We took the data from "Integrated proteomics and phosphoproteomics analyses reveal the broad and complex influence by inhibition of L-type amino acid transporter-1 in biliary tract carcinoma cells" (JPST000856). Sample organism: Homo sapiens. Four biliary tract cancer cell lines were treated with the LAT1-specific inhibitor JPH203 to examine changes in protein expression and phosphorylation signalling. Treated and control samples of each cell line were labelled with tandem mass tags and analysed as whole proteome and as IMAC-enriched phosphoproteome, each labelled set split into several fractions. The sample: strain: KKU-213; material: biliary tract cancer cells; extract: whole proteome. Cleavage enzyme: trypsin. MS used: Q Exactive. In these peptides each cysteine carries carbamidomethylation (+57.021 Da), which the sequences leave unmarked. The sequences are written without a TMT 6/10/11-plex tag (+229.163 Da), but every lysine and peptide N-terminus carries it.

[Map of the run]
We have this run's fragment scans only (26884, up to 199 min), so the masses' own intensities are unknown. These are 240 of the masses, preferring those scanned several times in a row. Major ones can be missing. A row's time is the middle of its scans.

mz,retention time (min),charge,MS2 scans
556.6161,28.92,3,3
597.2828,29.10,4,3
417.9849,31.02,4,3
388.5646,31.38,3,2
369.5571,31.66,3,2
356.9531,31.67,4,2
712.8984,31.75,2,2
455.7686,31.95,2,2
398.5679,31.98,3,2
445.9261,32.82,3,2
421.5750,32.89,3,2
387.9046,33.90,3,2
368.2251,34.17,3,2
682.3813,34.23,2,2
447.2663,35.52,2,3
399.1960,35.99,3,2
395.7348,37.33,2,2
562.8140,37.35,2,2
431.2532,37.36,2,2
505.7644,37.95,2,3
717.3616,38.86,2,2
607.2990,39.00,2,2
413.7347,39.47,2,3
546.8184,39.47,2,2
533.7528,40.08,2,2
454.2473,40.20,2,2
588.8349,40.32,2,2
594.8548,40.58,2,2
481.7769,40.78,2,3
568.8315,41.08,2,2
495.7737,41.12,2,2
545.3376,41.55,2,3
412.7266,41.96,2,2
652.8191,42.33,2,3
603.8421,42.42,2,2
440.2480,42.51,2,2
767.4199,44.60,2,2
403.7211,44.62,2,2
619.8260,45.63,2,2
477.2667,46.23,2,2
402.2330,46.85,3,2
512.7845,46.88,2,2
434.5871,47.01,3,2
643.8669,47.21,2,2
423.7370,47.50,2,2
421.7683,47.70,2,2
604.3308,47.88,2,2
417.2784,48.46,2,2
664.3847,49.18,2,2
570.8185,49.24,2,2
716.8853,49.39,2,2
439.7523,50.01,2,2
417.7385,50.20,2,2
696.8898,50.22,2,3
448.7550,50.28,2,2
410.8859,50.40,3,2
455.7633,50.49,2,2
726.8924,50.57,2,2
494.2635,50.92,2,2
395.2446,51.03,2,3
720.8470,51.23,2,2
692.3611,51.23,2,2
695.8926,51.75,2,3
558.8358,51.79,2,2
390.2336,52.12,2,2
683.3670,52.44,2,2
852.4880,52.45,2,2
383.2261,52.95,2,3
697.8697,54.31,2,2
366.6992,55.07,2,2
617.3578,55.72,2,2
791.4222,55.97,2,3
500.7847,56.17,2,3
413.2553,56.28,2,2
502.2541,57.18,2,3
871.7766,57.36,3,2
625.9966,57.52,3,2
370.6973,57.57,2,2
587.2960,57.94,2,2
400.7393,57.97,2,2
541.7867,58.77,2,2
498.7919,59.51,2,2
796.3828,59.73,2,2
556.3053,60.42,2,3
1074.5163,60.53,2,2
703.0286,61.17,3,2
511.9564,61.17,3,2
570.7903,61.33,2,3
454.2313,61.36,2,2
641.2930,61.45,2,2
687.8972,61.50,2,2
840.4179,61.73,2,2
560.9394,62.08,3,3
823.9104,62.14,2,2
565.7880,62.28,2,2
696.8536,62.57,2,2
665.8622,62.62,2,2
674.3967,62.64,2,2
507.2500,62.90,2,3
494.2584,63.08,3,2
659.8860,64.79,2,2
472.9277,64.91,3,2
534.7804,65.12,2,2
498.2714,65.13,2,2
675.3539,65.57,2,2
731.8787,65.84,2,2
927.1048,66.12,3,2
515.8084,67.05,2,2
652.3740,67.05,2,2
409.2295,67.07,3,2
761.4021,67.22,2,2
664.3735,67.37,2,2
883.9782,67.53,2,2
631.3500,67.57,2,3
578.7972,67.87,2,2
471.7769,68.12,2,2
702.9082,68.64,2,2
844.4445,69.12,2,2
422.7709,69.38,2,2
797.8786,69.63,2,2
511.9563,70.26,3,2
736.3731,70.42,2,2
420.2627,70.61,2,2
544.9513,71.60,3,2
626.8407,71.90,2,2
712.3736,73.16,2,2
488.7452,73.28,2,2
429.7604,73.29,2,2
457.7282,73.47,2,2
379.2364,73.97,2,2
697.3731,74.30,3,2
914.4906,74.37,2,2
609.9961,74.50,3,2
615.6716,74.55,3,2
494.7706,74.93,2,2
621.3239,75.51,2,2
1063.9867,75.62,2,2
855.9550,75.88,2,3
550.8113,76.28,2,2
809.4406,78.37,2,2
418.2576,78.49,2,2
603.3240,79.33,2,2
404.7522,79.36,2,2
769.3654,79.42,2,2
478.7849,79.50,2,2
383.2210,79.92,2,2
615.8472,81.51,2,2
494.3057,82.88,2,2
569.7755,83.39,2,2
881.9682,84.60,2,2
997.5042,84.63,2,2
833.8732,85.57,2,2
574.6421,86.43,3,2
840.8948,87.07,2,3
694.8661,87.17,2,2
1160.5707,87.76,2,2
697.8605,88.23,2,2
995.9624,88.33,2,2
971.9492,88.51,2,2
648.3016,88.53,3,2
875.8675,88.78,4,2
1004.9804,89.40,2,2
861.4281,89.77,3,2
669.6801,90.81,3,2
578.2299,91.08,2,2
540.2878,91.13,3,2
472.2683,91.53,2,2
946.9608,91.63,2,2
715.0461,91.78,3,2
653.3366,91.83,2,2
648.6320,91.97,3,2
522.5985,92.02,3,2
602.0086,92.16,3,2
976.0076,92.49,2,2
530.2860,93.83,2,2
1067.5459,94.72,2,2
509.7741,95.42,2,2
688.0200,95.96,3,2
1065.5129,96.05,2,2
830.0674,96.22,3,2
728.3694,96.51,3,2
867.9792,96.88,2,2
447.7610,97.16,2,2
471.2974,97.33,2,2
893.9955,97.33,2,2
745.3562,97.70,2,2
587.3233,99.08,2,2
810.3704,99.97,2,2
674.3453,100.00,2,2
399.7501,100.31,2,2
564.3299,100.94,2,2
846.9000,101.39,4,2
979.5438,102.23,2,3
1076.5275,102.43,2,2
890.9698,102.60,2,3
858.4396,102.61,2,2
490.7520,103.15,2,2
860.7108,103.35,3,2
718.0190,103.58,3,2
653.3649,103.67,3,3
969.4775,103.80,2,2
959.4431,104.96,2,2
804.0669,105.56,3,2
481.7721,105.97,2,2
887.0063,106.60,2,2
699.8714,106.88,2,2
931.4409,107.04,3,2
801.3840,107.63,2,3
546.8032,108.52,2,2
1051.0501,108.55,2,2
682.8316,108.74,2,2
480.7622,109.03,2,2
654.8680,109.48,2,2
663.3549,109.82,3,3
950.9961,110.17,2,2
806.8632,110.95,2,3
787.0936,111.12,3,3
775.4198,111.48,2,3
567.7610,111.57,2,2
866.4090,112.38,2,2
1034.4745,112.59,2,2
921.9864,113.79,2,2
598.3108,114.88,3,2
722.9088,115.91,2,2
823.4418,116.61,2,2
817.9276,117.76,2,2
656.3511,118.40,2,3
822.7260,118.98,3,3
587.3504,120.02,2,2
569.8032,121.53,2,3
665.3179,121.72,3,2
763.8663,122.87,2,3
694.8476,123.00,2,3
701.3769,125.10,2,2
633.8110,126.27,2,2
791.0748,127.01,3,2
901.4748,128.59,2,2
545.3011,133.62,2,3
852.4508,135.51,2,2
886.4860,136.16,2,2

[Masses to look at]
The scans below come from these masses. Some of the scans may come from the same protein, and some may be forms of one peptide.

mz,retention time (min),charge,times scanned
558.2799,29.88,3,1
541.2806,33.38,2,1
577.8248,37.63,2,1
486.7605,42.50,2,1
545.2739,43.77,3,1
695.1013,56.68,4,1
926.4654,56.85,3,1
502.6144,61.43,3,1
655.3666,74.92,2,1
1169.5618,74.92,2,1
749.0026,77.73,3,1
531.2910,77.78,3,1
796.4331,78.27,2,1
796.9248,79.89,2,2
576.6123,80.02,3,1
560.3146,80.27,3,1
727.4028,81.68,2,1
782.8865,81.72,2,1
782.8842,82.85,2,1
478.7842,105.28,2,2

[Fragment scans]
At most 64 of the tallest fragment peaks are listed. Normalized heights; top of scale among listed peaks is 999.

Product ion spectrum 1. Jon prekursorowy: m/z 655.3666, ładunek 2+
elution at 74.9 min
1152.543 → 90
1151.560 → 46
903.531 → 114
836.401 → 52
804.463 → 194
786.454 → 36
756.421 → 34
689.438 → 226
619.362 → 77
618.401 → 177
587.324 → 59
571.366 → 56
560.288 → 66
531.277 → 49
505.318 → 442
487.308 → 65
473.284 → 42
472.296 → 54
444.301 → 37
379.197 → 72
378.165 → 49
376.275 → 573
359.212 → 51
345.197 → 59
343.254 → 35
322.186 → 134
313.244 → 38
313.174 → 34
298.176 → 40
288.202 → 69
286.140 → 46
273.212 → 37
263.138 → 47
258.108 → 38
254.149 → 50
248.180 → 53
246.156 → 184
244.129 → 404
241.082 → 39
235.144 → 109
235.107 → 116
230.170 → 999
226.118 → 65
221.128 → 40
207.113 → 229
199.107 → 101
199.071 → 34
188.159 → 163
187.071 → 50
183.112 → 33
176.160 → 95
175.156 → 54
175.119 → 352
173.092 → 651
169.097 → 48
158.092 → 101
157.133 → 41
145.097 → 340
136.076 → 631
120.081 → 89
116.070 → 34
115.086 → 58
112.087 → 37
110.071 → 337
Fragment assignments: no assignments
Peptide: no confident match

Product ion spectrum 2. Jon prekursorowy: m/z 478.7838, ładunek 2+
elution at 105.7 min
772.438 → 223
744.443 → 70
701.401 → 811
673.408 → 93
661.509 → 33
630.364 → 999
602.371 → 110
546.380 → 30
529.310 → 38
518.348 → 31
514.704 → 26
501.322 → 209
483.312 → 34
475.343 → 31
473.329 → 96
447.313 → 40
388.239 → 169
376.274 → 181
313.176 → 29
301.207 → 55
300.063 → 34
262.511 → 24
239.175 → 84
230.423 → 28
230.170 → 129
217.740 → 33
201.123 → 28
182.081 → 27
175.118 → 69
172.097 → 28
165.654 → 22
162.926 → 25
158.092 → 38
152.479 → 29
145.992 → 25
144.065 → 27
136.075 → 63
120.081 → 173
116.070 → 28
Fragment assignments: no assignments
Peptide: no peptide assigned

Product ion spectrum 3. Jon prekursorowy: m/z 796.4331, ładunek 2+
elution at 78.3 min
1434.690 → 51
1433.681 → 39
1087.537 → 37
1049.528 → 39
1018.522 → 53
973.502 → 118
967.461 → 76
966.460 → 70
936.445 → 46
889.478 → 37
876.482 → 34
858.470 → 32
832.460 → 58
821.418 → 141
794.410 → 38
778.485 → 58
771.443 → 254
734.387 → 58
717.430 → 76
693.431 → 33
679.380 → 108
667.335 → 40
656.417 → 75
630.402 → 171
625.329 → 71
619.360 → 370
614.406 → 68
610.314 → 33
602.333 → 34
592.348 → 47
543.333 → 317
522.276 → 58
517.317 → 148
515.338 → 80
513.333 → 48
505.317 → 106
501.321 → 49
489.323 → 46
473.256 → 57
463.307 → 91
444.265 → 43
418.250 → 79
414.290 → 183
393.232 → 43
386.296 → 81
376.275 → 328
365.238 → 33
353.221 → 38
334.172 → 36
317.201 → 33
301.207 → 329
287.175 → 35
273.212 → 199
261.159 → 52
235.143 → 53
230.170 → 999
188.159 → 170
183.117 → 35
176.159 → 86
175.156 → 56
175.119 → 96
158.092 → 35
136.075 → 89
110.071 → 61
Fragment assignments: 376.275 [y1], 505.317 [y2], 619.360 [y3], 734.387 [y4], 821.418 [y5], 936.445 [y6], 1049.528 [y7], 301.207 [b1], 414.290 [b2], 543.333 [b3], 656.417 [b4], 771.443 [b5], 858.470 [b6], 973.502 [b7], 1087.537 [b8], 602.333 [y3-17], 273.212 [a1], 386.296 [a2], 515.338 [a3], 230.170 [cleaved tag]
Peptide: ALELDSN(deam)NEK, probability 99%

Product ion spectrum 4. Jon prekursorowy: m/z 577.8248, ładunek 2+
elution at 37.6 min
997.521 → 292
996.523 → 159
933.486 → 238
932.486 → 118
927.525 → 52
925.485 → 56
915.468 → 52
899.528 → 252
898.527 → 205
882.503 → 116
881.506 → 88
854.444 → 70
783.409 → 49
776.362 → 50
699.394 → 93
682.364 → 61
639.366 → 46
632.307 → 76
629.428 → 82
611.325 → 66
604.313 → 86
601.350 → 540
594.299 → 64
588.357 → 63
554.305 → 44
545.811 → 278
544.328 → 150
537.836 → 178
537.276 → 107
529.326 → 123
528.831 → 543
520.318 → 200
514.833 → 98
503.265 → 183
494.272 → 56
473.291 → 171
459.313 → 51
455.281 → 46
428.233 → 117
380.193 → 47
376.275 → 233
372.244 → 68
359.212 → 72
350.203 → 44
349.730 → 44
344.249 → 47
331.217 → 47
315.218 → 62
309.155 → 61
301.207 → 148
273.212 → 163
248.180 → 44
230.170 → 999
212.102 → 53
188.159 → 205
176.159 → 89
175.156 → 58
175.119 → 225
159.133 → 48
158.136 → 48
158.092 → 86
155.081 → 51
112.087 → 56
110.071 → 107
Fragment assignments: 175.119 [y1], 554.305 [y5], 611.325 [y6], 682.364 [y7], 783.409 [y8], 854.444 [y9], 301.207 [b1], 372.244 [b2], 473.291 [b3], 544.328 [b4], 601.350 [b5], 158.092 [y1-17], 537.276 [y5-17], 594.299 [y6-17], 455.281 [b3-18], 273.212 [a1], 344.249 [a2], 309.155 [int(PPN)], 380.193 [int(PPNA)], 112.087 [immonium R-17], 230.170 [cleaved tag]
Peptide: AATAGPPNAR, probability 90%

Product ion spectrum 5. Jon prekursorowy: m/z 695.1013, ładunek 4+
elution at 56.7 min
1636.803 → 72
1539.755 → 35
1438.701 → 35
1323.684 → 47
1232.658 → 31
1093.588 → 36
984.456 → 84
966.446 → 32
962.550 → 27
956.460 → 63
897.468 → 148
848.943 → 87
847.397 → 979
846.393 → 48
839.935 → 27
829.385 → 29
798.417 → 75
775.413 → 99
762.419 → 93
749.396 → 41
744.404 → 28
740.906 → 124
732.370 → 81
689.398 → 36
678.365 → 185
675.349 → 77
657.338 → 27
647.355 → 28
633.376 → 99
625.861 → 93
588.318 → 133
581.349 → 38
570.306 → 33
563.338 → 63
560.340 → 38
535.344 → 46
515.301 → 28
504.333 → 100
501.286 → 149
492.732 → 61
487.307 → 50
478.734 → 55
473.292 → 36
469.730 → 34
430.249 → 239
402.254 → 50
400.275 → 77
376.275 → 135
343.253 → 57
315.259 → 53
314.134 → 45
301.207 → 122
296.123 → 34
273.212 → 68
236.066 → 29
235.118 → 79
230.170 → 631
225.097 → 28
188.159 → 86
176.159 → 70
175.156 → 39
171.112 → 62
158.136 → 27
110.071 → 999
Fragment assignments: 376.275 [y1], 504.333 [y2], 633.376 [y3], 762.419 [y4], 560.340 [y5^2], 625.861 [y6^2], 740.906 [y8^2], 798.417 [y9^2], 848.943 [y10^2], 897.468 [y11^2], 301.207 [b1], 430.249 [b2], 501.286 [b3], 588.318 [b4], 675.349 [b5], 732.370 [b6], 847.397 [b7], 984.456 [b8], 492.732 [b8^2], 487.307 [y2-17], 744.404 [y4-18], 839.935 [y10-18^2], 570.306 [b4-18], 657.338 [b5-18], 829.385 [b7-18], 966.446 [b8-18], 273.212 [a1], 402.254 [a2], 473.292 [a3], 647.355 [a5], 956.460 [a8], 235.118 [int(HP)], 296.123 [int(PTD-18)], 314.134 [int(PTD)], 110.071 [immonium H], 230.170 [cleaved tag]
Peptide: AEASSGDHPTDTEMKEEQK, probability 99%

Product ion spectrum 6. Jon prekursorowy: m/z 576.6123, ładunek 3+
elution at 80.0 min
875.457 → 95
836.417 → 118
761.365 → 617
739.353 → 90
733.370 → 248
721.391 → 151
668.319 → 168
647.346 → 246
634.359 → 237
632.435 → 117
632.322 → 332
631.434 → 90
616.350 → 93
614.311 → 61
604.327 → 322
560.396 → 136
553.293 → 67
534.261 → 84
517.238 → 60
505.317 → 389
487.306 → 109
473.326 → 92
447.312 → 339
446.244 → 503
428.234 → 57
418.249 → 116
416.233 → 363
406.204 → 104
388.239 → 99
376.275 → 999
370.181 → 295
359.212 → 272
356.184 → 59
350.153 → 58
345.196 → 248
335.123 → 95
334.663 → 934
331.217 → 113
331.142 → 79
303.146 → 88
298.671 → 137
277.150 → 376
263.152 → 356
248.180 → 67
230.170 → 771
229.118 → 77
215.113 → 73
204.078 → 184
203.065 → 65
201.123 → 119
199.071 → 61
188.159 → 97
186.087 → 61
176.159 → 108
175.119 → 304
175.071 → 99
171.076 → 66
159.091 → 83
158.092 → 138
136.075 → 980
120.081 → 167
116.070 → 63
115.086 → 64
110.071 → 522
Fragment assignments: 376.275 [y1], 505.317 [y2], 634.359 [y3], 721.391 [y4], 836.417 [y5], 359.212 [b1], 446.244 [b2], 632.322 [b3], 761.365 [b4], 487.306 [y2-18], 616.350 [y3-18], 428.234 [b2-18], 614.311 [b3-18], 331.217 [a1], 418.249 [a2], 604.327 [a3], 733.370 [a4], 159.091 [immonium W], 230.170 [cleaved tag]
Peptide: ESWEMN(deam)SEEK, probability 99%

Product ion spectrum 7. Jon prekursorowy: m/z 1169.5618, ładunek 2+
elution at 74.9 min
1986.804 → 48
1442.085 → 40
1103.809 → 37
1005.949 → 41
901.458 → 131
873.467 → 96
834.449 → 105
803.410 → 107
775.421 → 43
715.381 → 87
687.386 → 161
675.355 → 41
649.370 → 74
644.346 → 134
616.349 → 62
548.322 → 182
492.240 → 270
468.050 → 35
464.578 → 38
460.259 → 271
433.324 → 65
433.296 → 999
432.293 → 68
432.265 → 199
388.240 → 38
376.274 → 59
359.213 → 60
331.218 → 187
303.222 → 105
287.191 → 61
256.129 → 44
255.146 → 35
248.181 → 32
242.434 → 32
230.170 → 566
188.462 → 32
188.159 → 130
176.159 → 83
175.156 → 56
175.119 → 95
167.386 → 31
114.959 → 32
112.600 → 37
Fragment assignments: 376.274 [y1], 433.296 [y2], 548.322 [y3], 649.370 [y4], 834.449 [y6], 331.218 [b1], 460.259 [b2], 644.346 [b4], 715.381 [b5], 901.458 [b6], 303.222 [a1], 432.265 [a2], 616.349 [a4], 687.386 [a5], 873.467 [a6], 256.129 [int(PSA)], 230.170 [cleaved tag]
Peptide: TEPSAWSQDTGDANTN(deam)GK, probability 99%

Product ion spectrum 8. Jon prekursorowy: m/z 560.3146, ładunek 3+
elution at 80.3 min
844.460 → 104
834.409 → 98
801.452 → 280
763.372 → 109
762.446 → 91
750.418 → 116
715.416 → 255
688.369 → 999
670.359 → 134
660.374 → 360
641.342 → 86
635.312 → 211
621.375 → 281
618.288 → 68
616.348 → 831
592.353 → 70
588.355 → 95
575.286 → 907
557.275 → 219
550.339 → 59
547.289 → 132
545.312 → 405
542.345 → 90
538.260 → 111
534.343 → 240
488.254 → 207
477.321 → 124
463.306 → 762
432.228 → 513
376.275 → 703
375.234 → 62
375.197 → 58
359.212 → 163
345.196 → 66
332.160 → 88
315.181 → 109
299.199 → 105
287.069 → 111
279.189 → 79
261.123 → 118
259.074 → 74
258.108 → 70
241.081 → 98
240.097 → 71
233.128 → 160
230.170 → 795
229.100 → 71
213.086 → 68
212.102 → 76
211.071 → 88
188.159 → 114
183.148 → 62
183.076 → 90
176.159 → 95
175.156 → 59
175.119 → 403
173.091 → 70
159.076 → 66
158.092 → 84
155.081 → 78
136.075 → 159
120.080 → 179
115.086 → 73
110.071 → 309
Fragment assignments: 376.275 [y1], 463.306 [y2], 534.343 [y3], 621.375 [y4], 750.418 [y5], 359.212 [b1], 488.254 [b2], 575.286 [b3], 688.369 [b4], 801.452 [b5], 557.275 [b3-18], 670.359 [b4-18], 547.289 [a3], 660.374 [a4], 230.170 [cleaved tag]
Peptide: EESLIQESASK, probability 99%
Further peaks fit a co-eluting peptide: SDLAVEAGAPYAER (3+, m/z 559.96): 175.119 [y1], 375.197 [y3], 432.228 [b2], 538.260 [y4], 545.312 [b3], 616.348 [b4], 635.312 [y5], 715.416 [b5], 763.372 [y7], 834.409 [y8], 844.460 [b6]

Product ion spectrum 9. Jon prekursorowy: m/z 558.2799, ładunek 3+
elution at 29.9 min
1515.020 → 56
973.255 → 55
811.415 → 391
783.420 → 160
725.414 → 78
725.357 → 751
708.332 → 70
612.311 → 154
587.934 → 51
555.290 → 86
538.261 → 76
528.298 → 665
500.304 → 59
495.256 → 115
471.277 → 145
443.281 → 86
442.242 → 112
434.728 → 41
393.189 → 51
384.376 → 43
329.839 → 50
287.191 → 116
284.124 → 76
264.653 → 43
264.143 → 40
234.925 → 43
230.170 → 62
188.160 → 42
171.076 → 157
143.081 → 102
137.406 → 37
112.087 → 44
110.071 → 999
Fragment assignments: 442.242 [y4], 555.290 [y5], 612.311 [y6], 725.357 [y7], 287.191 [b1], 471.277 [b3], 528.298 [b4], 811.415 [b7], 538.261 [y5-17], 708.332 [y7-17], 443.281 [a3], 500.304 [a4], 783.420 [a7], 143.081 [int(GP(ox)-28)], 171.076 [int(GP(ox))], 284.124 [int(GP(ox)P(ox))], 110.071 [immonium H], 112.087 [immonium R-17], 230.170 [cleaved tag]
Peptide: GP(ox)AGP(ox)P(ox)GHP(ox)GP(ox)P(ox)GPR, probability 65%

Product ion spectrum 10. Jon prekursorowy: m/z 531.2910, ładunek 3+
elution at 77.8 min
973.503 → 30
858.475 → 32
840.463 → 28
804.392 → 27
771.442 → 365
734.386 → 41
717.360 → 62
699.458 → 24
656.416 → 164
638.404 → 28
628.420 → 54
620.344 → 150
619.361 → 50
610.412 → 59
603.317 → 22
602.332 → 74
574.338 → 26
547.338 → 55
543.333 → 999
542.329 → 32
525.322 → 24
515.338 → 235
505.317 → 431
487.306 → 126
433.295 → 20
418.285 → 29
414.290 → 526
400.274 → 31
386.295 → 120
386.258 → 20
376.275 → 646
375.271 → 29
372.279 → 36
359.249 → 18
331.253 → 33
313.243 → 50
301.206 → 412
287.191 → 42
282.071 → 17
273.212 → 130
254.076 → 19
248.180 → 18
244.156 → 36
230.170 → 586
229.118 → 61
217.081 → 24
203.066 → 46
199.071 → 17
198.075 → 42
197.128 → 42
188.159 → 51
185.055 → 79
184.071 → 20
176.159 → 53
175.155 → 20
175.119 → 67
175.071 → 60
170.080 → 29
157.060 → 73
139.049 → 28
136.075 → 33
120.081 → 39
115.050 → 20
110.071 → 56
The same neutral mass as scan 3, in a different charge state and at about the same time. A modification may sit on another residue here, which would move the fragments between the two sites. Shared peaks include that scan's b2, b3, b4, b5, b6, y1, y2 and y4.
Fragment assignments: 376.275 [y1], 505.317 [y2], 620.344 [y3], 734.386 [y4], 301.206 [b1], 414.290 [b2], 543.333 [b3], 656.416 [b4], 771.442 [b5], 858.475 [b6], 359.249 [y1-17], 487.306 [y2-18], 244.156 [y2-18^2], 602.332 [y3-18], 603.317 [y3-17], 717.360 [y4-17], 804.392 [y5-17], 525.322 [b3-18], 638.404 [b4-18], 840.463 [b6-18], 273.212 [a1], 386.295 [a2], 515.338 [a3], 628.420 [a4], 175.071 [int(DS-28)], 185.055 [int(DS-18)], 203.066 [int(DS)], 229.118 [int(LD)], 230.170 [cleaved tag]
Peptide: ALELDSNN(deam)EK, probability 90%; or ALELDSN(deam)NEK, probability 10%
Too few site-determining ions to place the modification firmly.

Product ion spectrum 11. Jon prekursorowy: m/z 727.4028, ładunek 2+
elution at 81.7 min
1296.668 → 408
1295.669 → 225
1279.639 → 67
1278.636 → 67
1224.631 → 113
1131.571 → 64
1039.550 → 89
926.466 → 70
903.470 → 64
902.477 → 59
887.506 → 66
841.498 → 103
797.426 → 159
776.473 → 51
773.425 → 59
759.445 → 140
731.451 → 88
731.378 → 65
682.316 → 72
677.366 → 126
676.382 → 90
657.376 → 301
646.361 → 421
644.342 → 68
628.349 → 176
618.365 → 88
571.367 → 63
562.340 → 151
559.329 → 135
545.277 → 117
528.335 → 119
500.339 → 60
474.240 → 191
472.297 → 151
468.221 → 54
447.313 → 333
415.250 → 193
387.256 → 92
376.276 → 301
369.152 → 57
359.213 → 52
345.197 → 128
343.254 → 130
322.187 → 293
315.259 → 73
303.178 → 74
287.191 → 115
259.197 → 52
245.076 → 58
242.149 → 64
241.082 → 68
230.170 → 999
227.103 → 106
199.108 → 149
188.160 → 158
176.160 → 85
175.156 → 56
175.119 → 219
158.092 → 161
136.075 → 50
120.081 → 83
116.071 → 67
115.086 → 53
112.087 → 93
Fragment assignments: 376.276 [y1], 359.213 [b1], 474.240 [b2], 545.277 [b3], 644.342 [b4], 731.378 [b5], 559.329 [y3-17], 120.081 [immonium F], 230.170 [cleaved tag]
Peptide: EDAVSFAEK, probability 90%

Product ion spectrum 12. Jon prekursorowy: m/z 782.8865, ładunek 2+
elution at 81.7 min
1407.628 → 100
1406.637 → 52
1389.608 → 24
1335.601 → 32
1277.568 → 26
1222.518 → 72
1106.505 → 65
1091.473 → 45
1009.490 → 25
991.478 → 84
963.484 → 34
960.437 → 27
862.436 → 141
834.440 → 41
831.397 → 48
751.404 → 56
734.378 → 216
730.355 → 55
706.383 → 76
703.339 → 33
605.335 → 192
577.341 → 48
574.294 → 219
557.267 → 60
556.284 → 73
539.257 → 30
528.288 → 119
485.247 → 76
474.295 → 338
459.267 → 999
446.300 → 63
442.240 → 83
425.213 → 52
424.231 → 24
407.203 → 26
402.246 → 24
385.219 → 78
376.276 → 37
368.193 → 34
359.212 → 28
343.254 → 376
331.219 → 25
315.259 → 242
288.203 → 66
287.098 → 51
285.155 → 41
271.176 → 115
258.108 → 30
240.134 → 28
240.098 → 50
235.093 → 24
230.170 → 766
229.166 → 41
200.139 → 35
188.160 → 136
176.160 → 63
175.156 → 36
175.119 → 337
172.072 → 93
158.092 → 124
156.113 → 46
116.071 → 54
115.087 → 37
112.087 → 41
Fragment assignments: 175.119 [y1], 288.203 [y2], 402.246 [y3], 459.267 [y4], 574.294 [y5], 703.339 [y6], 831.397 [y7], 960.437 [y8], 1091.473 [y9], 1222.518 [y10], 343.254 [b1], 474.295 [b2], 605.335 [b3], 734.378 [b4], 862.436 [b5], 991.478 [b6], 1106.505 [b7], 1277.568 [b9], 158.092 [y1-17], 271.176 [y2-17], 385.219 [y3-17], 442.240 [y4-17], 557.267 [y5-17], 315.259 [a1], 446.300 [a2], 577.341 [a3], 706.383 [a4], 834.440 [a5], 963.484 [a6], 172.072 [int(GN)], 240.098 [int(EQ-18)], 258.108 [int(EQ)], 285.155 [int(GNL)], 287.098 [int(N(deam)GN)], 112.087 [immonium R-17], 230.170 [cleaved tag]
Peptide: LMMEQEN(deam)GNLR, probability 99%

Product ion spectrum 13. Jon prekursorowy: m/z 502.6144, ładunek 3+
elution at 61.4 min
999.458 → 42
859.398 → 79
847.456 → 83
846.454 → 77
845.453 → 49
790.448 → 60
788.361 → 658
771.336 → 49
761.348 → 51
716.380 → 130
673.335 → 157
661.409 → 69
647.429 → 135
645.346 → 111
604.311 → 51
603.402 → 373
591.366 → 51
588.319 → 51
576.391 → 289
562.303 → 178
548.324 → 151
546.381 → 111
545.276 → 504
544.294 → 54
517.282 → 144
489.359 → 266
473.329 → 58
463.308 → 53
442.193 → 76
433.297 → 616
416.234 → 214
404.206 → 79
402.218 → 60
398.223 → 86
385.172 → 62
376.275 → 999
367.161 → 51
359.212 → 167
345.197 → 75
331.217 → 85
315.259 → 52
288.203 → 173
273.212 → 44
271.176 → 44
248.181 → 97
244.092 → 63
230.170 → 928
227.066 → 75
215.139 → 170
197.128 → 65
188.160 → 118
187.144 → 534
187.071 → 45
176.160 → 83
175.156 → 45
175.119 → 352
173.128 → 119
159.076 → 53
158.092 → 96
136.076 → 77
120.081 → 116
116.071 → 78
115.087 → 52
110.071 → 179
Fragment assignments: 376.275 [y1], 489.359 [y2], 576.391 [y3], 647.429 [y4], 359.212 [b1], 416.234 [b2], 545.276 [b3], 673.335 [b4], 788.361 [b5], 859.398 [b6], 398.223 [b2-18], 771.336 [b5-17], 999.458 [b8-18], 331.217 [a1], 517.282 [a3], 230.170 [cleaved tag]
Peptide: EGEQDAASLK, probability 99%

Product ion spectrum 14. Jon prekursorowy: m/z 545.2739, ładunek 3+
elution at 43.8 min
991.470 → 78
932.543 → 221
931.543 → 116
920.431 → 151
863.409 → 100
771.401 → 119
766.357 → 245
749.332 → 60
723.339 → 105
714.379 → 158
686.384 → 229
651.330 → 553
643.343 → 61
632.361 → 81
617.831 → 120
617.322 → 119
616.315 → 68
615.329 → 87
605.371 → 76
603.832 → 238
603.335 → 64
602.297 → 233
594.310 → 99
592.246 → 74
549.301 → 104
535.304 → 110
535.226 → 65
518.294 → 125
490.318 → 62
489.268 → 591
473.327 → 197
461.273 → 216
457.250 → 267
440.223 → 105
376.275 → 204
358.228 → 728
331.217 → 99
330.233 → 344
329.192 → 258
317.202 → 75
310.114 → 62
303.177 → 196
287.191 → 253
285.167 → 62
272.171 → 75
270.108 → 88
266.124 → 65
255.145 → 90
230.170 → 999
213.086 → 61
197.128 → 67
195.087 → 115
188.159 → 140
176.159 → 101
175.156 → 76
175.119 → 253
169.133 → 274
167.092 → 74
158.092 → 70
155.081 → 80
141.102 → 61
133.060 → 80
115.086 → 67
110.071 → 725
Fragment assignments: 175.119 [y1], 272.171 [y2], 329.192 [y3], 457.250 [y4], 594.310 [y5], 651.330 [y6], 766.357 [y7], 863.409 [y8], 920.431 [y9], 991.470 [y10], 287.191 [b1], 358.228 [b2], 489.268 [b3], 643.343 [b5], 714.379 [b6], 771.401 [b7], 158.092 [y1-17], 255.145 [y2-17], 440.223 [y4-17], 749.332 [y7-17], 330.233 [a2], 461.273 [a3], 686.384 [a6], 155.081 [int(GP)], 167.092 [int(GH-28)], 195.087 [int(GH)], 213.086 [int(PD)], 266.124 [int(HQ)], 270.108 [int(GPD)], 310.114 [int(DGH)], 535.226 [int(PDGHQ)], 592.246 [int(PDGHQG)], 110.071 [immonium H], 230.170 [cleaved tag]
Peptide: GAMGPAGPDGHQGPR, probability 99%

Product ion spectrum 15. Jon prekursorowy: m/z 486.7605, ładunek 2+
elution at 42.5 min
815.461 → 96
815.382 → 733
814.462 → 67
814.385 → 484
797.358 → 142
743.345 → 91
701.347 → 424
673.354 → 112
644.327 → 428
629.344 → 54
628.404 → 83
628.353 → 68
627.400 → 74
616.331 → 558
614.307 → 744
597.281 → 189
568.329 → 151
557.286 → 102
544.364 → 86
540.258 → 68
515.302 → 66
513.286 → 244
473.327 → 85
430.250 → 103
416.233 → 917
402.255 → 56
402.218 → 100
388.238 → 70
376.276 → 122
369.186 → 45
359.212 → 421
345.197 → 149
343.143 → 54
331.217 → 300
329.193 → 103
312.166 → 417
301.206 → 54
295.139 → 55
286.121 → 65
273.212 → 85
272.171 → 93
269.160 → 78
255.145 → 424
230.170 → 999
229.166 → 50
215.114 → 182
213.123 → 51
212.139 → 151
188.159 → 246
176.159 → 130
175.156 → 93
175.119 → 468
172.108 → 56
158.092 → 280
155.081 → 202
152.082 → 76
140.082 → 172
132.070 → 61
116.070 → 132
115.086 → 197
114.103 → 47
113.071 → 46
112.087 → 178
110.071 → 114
Fragment assignments: 175.119 [y1], 272.171 [y2], 329.193 [y3], 557.286 [y5], 614.307 [y6], 359.212 [b1], 416.233 [b2], 513.286 [b3], 644.327 [b4], 701.347 [b5], 158.092 [y1-17], 255.145 [y2-17], 312.166 [y3-17], 540.258 [y5-17], 597.281 [y6-17], 331.217 [a1], 388.238 [a2], 616.331 [a4], 673.354 [a5], 155.081 [int(GP)], 286.121 [int(GPM)], 343.143 [int(GPMG)], 112.087 [immonium R-17], 230.170 [cleaved tag]
Peptide: EGPMGPR, probability 99%

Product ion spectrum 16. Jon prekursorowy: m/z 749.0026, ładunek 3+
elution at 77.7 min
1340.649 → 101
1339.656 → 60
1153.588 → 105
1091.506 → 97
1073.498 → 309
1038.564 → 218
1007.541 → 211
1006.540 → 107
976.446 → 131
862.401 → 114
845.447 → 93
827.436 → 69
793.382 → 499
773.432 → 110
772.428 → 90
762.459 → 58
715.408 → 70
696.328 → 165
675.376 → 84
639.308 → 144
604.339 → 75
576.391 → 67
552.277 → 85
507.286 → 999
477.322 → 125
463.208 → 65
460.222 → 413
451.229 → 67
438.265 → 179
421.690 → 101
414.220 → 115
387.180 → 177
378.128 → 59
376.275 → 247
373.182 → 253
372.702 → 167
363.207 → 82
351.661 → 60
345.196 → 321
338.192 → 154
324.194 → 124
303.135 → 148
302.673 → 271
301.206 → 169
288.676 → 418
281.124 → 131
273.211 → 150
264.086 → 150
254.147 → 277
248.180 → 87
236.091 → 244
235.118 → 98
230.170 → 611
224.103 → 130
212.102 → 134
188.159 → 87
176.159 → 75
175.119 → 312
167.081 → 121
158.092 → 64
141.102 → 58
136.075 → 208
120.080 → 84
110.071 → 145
Fragment assignments: 175.119 [y1], 451.229 [y3], 552.277 [y4], 639.308 [y5], 696.328 [y6], 793.382 [y7], 301.206 [b1], 438.265 [b2], 303.135 [b3^2], 351.661 [b4^2], 387.180 [b5^2], 158.092 [y1-17], 862.401 [y8-98], 976.446 [y9-98], 1073.498 [y10-98], 507.286 [b3-98], 254.147 [b3-98^2], 604.339 [b4-98], 302.673 [b4-98^2], 675.376 [b5-98], 338.192 [b5-98^2], 421.690 [b6-18^2], 273.211 [a1], 212.102 [int(PN)], 110.071 [immonium H], 120.080 [immonium F], 230.170 [cleaved tag]
Peptide: AHS(ph)PASTLPNS(ph)PGSTFER, probability 85%; or AHS(ph)PAS(ph)TLPNSPGSTFER, probability 15%
Too few site-determining ions to place the modification firmly.

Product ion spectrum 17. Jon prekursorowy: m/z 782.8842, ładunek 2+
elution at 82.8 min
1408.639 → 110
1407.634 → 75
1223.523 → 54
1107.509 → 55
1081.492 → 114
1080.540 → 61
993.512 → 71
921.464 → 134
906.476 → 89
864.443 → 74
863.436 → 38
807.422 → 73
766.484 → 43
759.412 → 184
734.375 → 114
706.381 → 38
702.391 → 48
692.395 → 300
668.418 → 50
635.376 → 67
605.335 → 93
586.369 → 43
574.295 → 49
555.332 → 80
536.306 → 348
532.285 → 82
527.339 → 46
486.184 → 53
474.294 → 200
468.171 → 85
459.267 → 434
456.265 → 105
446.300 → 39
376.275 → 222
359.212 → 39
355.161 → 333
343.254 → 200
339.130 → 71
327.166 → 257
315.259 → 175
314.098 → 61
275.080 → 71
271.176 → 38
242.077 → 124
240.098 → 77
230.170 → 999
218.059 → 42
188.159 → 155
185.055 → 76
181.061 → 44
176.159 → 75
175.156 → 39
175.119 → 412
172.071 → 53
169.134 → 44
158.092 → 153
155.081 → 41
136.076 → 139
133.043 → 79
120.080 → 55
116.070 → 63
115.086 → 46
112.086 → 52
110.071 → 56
Same precursor as scan 12. Recurring here: scan 12's b1, b2, b3, b4, y1, y4 and y5.
Fragment assignments: 175.119 [y1], 459.267 [y4], 574.295 [y5], 343.254 [b1], 474.294 [b2], 605.335 [b3], 734.375 [b4], 158.092 [y1-17], 271.176 [y2-17], 315.259 [a1], 446.300 [a2], 706.381 [a4], 112.086 [immonium R-17], 230.170 [cleaved tag]
Peptide: LMMEQEN(deam)GNLR, probability 99%

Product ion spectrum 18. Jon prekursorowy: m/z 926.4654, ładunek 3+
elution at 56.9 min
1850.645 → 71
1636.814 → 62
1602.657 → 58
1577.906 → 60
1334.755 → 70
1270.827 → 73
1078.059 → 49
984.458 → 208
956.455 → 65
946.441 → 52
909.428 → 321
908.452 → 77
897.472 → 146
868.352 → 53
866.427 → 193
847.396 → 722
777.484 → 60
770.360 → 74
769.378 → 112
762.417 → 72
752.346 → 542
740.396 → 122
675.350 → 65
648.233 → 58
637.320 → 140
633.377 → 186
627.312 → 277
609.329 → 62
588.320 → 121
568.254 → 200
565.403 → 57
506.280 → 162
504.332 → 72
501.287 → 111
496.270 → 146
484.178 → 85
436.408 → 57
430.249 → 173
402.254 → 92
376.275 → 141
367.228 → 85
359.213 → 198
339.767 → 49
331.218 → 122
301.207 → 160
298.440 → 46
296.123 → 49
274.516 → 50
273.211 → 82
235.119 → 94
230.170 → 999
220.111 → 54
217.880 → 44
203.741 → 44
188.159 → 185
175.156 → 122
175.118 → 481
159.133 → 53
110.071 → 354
Same neutral mass as scan 5, at another charge and at about the same time. Shared peaks include scan 5's b5, b7, b8, y1, y2, y3, y4 and y11^2.
Fragment assignments: 376.275 [y1], 504.332 [y2], 633.377 [y3], 762.417 [y4], 897.472 [y11^2], 301.207 [b1], 430.249 [b2], 501.287 [b3], 588.320 [b4], 675.350 [b5], 847.396 [b7], 984.458 [b8], 273.211 [a1], 402.254 [a2], 110.071 [immonium H], 230.170 [cleaved tag]
Peptide: AEASSGDHPTDTEMKEEQK, probability 99%

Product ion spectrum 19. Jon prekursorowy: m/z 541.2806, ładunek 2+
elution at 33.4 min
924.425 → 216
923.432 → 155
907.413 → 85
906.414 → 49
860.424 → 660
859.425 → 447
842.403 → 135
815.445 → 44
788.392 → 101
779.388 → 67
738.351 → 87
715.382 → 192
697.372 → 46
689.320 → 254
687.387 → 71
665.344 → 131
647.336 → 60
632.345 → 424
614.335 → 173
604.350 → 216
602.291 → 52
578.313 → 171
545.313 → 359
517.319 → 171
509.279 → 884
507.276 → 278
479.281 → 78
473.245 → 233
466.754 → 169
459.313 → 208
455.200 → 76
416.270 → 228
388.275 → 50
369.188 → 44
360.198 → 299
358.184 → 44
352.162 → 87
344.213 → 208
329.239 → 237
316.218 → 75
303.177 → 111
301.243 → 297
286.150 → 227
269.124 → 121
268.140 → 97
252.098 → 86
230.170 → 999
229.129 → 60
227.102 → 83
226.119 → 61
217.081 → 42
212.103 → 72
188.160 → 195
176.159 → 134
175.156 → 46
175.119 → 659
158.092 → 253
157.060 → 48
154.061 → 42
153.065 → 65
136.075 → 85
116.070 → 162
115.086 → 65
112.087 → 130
Fragment assignments: 175.119 [y1], 303.177 [y2], 269.124 [y4^2], 329.239 [b1], 416.270 [b2], 545.313 [b3], 632.345 [b4], 158.092 [y1-17], 286.150 [y2-17], 473.245 [y4-64], 602.291 [y5-64], 689.320 [y6-64], 614.335 [b4-18], 715.382 [b5-64], 301.243 [a1], 388.275 [a2], 517.319 [a3], 604.350 [a4], 509.279 [precursor-64^2], 112.087 [immonium R-17], 230.170 [cleaved tag]
Peptide: VSESM(ox)QR, probability 99%

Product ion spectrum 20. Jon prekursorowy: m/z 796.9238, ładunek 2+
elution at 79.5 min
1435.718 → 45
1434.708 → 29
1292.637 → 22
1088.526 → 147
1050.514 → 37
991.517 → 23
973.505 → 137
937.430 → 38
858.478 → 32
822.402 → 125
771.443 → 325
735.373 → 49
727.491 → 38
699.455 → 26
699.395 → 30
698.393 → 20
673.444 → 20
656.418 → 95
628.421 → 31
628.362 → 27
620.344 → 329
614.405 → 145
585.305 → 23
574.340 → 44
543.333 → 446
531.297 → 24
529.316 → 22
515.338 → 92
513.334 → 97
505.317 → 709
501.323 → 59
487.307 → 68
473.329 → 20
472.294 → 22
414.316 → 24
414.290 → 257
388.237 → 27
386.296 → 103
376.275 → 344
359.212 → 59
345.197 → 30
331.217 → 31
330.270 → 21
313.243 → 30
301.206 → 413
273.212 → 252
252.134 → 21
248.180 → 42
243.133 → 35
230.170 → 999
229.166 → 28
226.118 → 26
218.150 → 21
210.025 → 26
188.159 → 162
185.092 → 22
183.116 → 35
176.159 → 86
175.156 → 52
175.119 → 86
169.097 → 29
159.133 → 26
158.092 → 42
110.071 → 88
Relative to scan 3, this peptide measures about 0.98 Da heavier. Recurring here: scan 3's b2, b3, b4, b5, b6, b7, y1 and y2. Moved by the same mass: that scan's b8 to 1088.526, y3 to 620.344, y4 to 735.373, y5 to 822.402, y6 to 937.430.
Fragment assignments: 376.275 [y1], 505.317 [y2], 620.344 [y3], 735.373 [y4], 822.402 [y5], 937.430 [y6], 1050.514 [y7], 1292.637 [y9], 301.206 [b1], 414.290 [b2], 543.333 [b3], 656.418 [b4], 771.443 [b5], 858.478 [b6], 973.505 [b7], 1088.526 [b8], 487.307 [y2-18], 273.212 [a1], 386.296 [a2], 515.338 [a3], 628.421 [a4], 243.133 [int(LE)], 230.170 [cleaved tag]
Peptide: ALELDSN(deam)N(deam)EK, probability 99%

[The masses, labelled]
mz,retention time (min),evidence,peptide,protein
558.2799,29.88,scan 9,GP(ox)AGP(ox)P(ox)GHP(ox)GP(ox)P(ox)GPR (uncertain),"COL17A1, if the peptide is right"
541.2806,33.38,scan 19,VSESM(ox)QR,COL17A1
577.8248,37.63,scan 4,AATAGPPNAR,ZC3H4
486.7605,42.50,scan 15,EGPMGPR,COL17A1
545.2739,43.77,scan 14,GAMGPAGPDGHQGPR,COL17A1
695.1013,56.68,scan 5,AEASSGDHPTDTEMKEEQK,FKBP4
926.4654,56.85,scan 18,AEASSGDHPTDTEMKEEQK,FKBP4
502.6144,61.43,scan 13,EGEQDAASLK,ZC3H4
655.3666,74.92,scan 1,unknown,-
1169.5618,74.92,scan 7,TEPSAWSQDTGDANTN(deam)GK,MTDH
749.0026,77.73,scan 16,AHS(ph)PASTLPNS(ph)PGSTFER (site uncertain),COL17A1
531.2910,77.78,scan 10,ALELDSNN(deam)EK (site uncertain),FKBP4
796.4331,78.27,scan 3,ALELDSN(deam)NEK,FKBP4
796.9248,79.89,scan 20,ALELDSN(deam)N(deam)EK,FKBP4
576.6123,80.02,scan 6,ESWEMN(deam)SEEK,FKBP4
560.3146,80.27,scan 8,EESLIQESASK,BICD2
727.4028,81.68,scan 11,EDAVSFAEK,NDUFS4
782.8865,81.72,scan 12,LMMEQEN(deam)GNLR,COL17A1
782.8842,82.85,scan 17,LMMEQEN(deam)GNLR,COL17A1
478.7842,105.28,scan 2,unknown,-

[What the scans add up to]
- Scans 3, 5, 6, 10, 18 and 20: 3 peptides of Peptidyl-prolyl cis-trans isomerase FKBP4 (FKBP4, Q02790). These scans cover residues 257-266, 345-354 and 427-445 of its 459 residues.
- Scans 4 and 13: 2 peptides of Zinc finger CCCH domain-containing protein 4 (ZC3H4, Q9UPT8). These scans cover residues 1015-1024 and 1279-1288 of its 1303 residues.
- Scans 12, 14, 15, 16, 17 and 19: 5 peptides of Collagen alpha-1(XVII) chain (COL17A1, Q9UMD9). These scans cover residues 83-100, 556-566, 626-632, 740-754 and 1380-1386 of its 1497 residues. Scan 9 may belong here too.